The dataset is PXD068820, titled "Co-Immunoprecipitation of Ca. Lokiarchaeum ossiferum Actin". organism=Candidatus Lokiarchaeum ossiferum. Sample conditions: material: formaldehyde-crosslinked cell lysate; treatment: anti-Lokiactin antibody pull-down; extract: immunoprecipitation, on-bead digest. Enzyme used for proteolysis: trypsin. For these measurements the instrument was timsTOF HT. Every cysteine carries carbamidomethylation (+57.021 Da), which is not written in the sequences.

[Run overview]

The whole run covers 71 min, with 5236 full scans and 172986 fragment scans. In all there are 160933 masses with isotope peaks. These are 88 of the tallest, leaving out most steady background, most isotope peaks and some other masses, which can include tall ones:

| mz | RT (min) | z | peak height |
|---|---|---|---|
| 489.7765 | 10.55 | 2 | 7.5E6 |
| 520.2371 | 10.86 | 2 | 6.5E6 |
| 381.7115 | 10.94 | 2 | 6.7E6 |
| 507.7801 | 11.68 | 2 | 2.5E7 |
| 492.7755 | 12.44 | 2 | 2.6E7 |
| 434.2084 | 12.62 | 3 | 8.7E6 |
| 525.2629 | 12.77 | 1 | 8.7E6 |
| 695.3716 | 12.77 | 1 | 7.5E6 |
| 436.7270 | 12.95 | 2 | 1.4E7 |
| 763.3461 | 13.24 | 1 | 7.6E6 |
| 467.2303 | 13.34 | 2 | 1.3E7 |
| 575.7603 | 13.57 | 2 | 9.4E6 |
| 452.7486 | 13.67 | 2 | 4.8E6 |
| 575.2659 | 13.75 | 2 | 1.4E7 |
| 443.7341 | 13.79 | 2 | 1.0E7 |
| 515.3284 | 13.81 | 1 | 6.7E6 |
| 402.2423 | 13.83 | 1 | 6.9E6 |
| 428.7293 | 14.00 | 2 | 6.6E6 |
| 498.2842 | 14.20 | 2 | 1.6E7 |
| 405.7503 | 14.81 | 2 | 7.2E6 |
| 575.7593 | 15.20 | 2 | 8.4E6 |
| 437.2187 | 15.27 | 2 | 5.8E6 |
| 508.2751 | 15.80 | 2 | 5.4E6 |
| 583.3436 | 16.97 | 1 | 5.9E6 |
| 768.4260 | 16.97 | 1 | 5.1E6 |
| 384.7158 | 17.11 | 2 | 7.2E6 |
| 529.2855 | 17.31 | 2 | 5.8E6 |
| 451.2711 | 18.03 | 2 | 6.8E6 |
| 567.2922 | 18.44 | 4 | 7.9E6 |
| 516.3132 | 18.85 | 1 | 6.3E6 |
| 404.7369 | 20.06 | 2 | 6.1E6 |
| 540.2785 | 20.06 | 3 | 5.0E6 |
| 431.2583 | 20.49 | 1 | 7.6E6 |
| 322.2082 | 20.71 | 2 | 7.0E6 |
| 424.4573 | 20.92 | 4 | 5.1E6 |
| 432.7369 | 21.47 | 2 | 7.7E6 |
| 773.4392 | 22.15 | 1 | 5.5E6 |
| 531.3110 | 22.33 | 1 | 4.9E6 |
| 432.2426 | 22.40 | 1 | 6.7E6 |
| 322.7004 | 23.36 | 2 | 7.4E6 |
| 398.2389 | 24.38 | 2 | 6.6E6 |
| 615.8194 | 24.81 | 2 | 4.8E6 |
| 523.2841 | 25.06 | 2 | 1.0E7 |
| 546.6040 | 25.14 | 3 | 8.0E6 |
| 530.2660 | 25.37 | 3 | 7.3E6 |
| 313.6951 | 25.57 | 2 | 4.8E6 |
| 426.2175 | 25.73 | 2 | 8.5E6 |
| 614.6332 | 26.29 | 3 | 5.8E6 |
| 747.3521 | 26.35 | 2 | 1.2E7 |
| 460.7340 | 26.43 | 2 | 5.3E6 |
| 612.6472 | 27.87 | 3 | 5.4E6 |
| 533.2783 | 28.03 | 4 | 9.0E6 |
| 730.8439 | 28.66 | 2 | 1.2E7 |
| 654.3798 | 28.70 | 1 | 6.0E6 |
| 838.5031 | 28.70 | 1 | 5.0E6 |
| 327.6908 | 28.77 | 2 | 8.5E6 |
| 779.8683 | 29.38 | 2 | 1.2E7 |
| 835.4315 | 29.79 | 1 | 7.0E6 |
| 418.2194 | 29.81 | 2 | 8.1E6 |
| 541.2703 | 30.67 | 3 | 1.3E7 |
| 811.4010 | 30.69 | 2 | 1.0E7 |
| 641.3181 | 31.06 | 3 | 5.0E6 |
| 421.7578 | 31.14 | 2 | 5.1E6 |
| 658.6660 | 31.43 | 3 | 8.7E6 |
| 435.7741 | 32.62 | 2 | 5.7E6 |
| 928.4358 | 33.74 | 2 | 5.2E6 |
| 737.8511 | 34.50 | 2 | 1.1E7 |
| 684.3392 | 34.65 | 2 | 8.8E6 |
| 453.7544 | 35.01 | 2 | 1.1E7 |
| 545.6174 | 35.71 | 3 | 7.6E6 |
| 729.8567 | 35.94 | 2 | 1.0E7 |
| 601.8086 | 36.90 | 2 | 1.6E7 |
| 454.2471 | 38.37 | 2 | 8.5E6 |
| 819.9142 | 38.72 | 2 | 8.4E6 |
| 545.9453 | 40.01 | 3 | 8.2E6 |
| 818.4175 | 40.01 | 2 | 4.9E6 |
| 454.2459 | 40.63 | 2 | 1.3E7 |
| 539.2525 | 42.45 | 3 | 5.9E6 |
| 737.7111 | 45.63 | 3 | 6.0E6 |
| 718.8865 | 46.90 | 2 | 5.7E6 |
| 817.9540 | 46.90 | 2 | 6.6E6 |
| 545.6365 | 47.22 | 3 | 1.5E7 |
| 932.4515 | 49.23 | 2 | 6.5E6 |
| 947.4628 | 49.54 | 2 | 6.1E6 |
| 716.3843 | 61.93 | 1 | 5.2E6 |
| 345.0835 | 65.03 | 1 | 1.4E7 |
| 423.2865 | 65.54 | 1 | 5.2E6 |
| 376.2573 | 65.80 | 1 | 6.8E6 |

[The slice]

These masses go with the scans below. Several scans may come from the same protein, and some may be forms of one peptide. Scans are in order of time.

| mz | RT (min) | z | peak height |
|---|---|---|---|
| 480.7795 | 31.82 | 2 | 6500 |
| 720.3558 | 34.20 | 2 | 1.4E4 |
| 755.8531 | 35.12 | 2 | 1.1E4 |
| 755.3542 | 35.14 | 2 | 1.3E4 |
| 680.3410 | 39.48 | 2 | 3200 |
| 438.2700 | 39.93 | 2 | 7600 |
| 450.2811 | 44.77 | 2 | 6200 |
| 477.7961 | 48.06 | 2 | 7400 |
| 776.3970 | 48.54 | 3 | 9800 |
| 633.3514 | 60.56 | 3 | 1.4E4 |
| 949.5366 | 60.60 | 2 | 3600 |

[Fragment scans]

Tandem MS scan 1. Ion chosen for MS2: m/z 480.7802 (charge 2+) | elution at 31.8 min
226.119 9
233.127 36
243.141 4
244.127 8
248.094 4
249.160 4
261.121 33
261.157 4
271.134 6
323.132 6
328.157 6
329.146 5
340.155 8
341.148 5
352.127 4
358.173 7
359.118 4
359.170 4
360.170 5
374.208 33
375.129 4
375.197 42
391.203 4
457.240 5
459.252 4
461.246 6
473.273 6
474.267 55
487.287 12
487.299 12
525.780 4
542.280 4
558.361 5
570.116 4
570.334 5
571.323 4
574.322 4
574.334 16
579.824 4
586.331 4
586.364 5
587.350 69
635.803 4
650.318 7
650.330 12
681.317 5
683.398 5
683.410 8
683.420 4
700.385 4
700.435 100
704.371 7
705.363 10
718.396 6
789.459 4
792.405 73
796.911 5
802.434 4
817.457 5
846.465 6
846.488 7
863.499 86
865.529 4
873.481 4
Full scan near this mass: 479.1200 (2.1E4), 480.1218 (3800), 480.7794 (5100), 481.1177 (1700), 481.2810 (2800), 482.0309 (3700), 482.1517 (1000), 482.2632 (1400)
Proposed peptide: PYLIVNNK (0.99)
Ion assignments: a2 233.127, y2-NH3 244.127, b2 261.121, y2 261.157, y3-NH3 358.173, b3 374.208, y3 375.197, y4-NH3 457.240, y4 474.267, b4 487.287, a5 558.361, y5-NH3 570.334, b5 586.364, y5 587.350, y6-NH3 683.410, y6 700.435, y7-NH3 846.465, y7 863.499

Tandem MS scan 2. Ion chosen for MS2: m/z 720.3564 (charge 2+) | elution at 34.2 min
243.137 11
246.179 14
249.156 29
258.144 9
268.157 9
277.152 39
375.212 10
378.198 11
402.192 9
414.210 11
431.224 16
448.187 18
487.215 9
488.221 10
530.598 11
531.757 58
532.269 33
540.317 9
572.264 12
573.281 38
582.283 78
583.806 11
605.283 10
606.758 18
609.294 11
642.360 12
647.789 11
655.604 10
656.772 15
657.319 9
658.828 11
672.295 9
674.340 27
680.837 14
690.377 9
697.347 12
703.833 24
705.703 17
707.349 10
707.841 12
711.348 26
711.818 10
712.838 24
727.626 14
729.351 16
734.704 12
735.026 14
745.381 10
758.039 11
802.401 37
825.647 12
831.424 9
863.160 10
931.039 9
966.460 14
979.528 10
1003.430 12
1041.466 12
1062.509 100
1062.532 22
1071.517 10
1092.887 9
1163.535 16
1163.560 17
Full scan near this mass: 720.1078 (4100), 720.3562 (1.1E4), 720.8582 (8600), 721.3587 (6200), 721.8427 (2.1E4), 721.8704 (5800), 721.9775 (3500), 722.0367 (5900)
Proposed peptide: IYTPYGAPSDEVK (0.99)
Ion assignments: y2 246.179, a2 249.156, b2 277.152, b3 378.198, y10²⁺ 531.757, y11-H2O²⁺ 573.281, y11²⁺ 582.283, y6-NH3 657.319, y6 674.340, prec-H2O²⁺ 711.348, y7 745.381, y8 802.401, y10 1062.509, y11 1163.560

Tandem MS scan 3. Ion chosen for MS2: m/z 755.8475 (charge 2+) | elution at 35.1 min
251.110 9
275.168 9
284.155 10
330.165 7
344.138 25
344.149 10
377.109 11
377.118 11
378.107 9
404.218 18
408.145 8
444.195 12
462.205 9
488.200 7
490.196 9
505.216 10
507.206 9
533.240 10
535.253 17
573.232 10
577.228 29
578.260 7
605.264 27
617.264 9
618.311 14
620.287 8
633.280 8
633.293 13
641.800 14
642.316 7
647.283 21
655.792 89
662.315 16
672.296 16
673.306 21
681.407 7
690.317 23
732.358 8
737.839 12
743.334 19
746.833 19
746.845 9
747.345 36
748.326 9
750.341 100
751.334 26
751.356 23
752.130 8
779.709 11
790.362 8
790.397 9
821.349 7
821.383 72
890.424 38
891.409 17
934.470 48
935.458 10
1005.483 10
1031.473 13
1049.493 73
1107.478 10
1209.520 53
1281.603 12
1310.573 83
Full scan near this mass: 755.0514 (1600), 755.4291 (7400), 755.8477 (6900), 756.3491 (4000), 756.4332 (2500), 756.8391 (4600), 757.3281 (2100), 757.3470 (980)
Proposed peptide: VEDYLTGN(+0.98)IDENK (0.30); else VEDYLTGNIDENK as its M+1 isotope (0.20)
Ion assignments (first sequence): b3 344.149, y4-NH3 488.200, y4 505.216, b4 507.206, y5 618.311, b5 620.287, y11-NH3²⁺ 633.280, y11²⁺ 641.800, prec-H2O²⁺ 746.845, prec-NH3²⁺ 747.345, y7 790.362, y8 891.409

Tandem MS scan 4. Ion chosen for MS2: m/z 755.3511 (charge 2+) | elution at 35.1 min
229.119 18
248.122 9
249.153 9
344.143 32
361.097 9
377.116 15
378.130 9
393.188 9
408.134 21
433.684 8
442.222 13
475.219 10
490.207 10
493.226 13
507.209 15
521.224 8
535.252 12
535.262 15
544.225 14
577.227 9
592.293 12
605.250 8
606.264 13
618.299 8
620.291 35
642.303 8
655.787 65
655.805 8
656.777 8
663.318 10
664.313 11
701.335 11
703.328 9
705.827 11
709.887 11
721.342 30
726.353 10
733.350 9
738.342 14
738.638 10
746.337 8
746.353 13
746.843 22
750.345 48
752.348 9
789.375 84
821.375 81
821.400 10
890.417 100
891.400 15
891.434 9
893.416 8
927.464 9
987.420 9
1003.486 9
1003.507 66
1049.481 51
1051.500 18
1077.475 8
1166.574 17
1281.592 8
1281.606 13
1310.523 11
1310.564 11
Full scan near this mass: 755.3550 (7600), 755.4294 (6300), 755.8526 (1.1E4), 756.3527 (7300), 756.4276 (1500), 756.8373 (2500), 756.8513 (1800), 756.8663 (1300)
Proposed peptide: VEDYLTGNIDENK (0.99)
Ion assignments: b2 229.119, b3 344.143, internal-DYLT 493.226, b4 507.209, internal-EDYL 521.224, y5 618.299, b5 620.291, b6-H2O 703.328, y12²⁺ 705.827, b6 721.342, prec-H2O²⁺ 746.353, prec-NH3²⁺ 746.843, y7 789.375, y8 890.417, y9 1003.507, y10 1166.574, y11 1281.592

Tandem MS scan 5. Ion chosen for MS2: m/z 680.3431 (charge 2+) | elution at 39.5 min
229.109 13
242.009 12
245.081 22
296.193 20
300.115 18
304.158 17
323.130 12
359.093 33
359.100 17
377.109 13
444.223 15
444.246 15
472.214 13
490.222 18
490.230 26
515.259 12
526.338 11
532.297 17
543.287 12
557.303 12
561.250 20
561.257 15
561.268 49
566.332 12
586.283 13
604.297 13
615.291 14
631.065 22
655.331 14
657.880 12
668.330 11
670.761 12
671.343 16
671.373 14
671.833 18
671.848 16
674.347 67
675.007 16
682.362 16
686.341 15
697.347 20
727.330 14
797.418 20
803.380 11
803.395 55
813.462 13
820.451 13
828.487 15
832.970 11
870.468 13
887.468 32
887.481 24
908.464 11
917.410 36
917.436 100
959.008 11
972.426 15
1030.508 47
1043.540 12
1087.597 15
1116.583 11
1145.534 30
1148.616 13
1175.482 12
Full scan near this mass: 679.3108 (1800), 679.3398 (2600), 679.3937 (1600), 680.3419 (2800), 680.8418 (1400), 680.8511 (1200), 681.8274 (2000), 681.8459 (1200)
Proposed peptide: LTDLNELADAER (0.99)
Ion assignments: y2 304.158, y4-H2O 472.214, y4 490.222, b5 557.303, y5 561.268, y11-NH3²⁺ 615.291, b6-H2O 668.330, prec-H2O²⁺ 671.343, prec-NH3²⁺ 671.833, prec-H2O²⁺+i 671.848, y6 674.347, b6 686.341, y7 803.395, b8 870.468, y8 917.436, y9 1030.508, y10 1145.534

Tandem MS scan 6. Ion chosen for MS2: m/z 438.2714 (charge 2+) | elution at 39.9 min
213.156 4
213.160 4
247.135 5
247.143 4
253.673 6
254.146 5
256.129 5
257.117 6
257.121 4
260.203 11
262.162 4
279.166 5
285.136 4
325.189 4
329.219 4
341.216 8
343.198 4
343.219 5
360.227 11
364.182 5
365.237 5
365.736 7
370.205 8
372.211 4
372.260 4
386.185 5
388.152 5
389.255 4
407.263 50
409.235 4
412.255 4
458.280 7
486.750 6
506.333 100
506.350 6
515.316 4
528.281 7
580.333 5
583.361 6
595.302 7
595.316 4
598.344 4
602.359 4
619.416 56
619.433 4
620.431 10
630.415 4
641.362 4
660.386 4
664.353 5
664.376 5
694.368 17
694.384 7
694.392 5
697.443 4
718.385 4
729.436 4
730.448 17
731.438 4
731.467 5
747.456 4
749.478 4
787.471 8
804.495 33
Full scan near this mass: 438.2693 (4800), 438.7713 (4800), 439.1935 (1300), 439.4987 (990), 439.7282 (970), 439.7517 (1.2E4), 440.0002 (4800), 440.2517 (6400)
Proposed peptide: AGQIVFLK (0.90)
Ion assignments: internal-IV 213.160, internal-VF 247.143, y4²⁺ 253.673, b3 257.121, internal-QIV 341.216, internal-IVF 360.227, y6-NH3²⁺ 365.736, b4 370.205, y3-H2O 389.255, y3 407.263, y4 506.333, b6-H2O 598.344, y5 619.416, b7 729.436, y6-NH3 730.448, y7-NH3 787.471, y7 804.495

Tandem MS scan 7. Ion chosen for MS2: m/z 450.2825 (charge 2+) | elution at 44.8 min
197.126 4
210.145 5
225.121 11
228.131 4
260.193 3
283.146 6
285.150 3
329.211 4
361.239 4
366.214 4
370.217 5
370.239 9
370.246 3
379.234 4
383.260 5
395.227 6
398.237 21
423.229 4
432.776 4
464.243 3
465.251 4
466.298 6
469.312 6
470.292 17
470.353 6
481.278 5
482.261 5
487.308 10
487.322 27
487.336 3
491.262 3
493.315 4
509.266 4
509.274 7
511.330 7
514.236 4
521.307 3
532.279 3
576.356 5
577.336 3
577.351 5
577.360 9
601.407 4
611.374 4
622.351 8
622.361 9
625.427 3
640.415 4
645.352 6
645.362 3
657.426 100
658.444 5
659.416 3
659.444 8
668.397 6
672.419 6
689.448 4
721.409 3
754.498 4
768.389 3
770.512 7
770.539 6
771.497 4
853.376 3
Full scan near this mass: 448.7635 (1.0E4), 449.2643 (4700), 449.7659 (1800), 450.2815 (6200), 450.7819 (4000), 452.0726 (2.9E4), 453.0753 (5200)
Proposed peptide: ELGLNIIK (0.95)
Ion assignments: b2-H2O 225.121, y2 260.193, b4-H2O 395.227, internal-LGLN 398.237, y4-H2O 469.312, y4-NH3 470.292, y4 487.322, b5-H2O 509.274, b6-H2O 622.351, y6-NH3 640.415, y6 657.426, y7 770.512

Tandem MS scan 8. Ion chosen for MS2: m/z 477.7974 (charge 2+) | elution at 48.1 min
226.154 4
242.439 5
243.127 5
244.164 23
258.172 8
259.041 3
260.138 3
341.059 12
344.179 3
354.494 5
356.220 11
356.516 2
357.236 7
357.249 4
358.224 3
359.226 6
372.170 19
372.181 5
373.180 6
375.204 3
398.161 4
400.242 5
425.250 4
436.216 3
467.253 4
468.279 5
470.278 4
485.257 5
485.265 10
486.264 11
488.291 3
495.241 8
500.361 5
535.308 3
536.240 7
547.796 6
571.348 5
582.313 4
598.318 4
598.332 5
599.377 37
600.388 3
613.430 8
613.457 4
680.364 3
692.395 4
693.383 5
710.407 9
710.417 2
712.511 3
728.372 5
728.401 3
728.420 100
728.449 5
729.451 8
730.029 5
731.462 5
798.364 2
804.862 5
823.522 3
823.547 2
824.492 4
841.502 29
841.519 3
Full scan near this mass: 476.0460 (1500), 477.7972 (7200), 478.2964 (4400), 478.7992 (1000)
Proposed peptide: LLELEIPK (0.95)
Ion assignments: y2-H2O 226.154, y2 244.164, b3 356.220, y3 357.249, y4-H2O 468.279, internal-LELE 485.257, y5 599.377, y6-H2O 710.407, y6 728.420, y7 841.502

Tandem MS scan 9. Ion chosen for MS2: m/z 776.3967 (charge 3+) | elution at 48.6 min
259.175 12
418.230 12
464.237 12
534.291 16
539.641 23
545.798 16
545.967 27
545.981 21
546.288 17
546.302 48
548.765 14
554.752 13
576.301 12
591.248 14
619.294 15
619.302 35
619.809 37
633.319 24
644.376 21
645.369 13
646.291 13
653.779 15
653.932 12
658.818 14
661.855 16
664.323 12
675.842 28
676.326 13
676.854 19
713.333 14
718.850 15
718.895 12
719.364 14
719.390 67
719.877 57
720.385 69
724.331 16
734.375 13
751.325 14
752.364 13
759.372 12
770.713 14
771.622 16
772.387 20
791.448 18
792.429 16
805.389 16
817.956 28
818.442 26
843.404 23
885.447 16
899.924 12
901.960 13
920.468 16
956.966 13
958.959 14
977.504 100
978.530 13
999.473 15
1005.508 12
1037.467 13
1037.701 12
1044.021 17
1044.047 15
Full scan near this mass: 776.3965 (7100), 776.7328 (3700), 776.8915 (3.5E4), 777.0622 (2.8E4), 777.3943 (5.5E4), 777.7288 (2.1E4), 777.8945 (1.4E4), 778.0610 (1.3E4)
Proposed peptide: IQQVLHTCEQIGEFNLIER (0.90)
Ion assignments: y9²⁺ 545.798, b10²⁺ 619.302, b10²⁺+i 619.809, y5 644.376, b11²⁺ 675.842, prec-NH3³⁺ 770.713, y6 791.448, y7 920.468, y8 977.504

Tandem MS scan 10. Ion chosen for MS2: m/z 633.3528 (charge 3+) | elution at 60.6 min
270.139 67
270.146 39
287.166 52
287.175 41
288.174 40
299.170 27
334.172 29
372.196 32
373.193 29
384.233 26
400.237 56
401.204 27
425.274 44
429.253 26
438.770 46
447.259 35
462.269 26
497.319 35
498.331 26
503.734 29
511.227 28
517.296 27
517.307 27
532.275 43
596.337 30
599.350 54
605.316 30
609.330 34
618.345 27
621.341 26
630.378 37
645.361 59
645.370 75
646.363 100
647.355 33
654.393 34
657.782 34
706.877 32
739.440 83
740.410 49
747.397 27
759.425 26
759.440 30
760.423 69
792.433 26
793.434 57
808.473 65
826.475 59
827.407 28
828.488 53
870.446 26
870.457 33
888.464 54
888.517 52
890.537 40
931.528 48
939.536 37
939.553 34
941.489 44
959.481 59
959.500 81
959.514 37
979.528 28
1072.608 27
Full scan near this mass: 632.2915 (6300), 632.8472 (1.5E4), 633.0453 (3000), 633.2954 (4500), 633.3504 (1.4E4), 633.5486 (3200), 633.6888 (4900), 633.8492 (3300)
Proposed peptide: RNILIESLAEELQIEK (0.99)
Ion assignments: b3 384.233, internal-ESLA 401.204, b4 497.319, y4 517.296, y5 630.378, b6 739.440, y6 759.425, b7-H2O 808.473, b7 826.475, y7-H2O 870.457, y7 888.464, b8 939.553, y8-H2O 941.489, y8 959.500

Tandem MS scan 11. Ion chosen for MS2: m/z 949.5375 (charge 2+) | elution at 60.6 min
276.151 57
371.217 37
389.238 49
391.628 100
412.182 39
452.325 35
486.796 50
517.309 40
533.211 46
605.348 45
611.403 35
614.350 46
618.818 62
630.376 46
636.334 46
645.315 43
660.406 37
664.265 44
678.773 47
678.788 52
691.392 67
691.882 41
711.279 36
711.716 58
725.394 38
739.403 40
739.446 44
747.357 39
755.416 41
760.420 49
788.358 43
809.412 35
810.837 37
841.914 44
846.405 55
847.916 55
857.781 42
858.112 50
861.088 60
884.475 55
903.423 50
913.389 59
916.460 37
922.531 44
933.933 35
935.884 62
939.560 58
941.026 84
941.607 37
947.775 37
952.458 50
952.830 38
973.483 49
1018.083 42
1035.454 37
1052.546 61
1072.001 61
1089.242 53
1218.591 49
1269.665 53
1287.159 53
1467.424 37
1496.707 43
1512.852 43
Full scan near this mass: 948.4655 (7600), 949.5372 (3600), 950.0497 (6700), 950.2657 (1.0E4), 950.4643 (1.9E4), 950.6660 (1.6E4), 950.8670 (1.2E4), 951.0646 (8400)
The same neutral mass as scan 10, at another charge and at about the same time. Shared peaks include that scan's b6, b8 and y5.
Proposed peptide: RNILIESLAEELQIEK (0.90)
Ion assignments: y2 276.151, y3 389.238, y5 630.376, b12²⁺ 691.392, b6 739.446, b13²⁺ 755.416, b8-NH3 922.531, b8 939.560, prec-NH3²⁺ 941.026

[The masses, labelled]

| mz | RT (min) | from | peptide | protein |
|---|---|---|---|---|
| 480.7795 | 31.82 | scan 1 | PYLIVNNK | Uncharacterized protein (A0ABY6HZ00) |
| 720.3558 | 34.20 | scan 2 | IYTPYGAPSDEVK | mtnP |
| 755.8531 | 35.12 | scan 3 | VEDYLTGN(+0.98)IDENK (only a guess) | Uncharacterized protein (A0ABY6HZ00), if the peptide is right |
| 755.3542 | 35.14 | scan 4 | VEDYLTGNIDENK | Uncharacterized protein (A0ABY6HZ00) |
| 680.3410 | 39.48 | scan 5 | LTDLNELADAER | Uncharacterized protein (A0ABY6HZ00) |
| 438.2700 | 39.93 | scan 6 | AGQIVFLK | Uncharacterized protein (A0ABY6HZ00) |
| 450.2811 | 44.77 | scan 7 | ELGLNIIK | mtnP |
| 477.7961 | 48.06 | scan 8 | LLELEIPK | Uncharacterized protein (A0ABY6HZ00) |
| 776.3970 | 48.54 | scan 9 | IQQVLHTCEQIGEFNLIER | Uncharacterized protein (A0ABY6HZ00) |
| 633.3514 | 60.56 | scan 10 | RNILIESLAEELQIEK | Uncharacterized protein (A0ABY6HZ00) |
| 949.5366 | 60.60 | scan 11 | RNILIESLAEELQIEK | Uncharacterized protein (A0ABY6HZ00) |

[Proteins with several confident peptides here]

- Scans 1, 4, 5, 6, 8, 9, 10 and 11: 7 peptides of Uncharacterized protein (NEF87_004387, A0ABY6HZ00). These scans cover residues 212-219, 246-257, 263-275, 470-488, 543-558, 608-615 and 884-891 of its 918 residues. Scan 3 may belong here too.
- Scans 2 and 7: 2 peptides of S-methyl-5'-thioadenosine phosphorylase (mtnP, A0ABY6HSH6). These scans cover residues 30-42 and 149-156 of its 287 residues.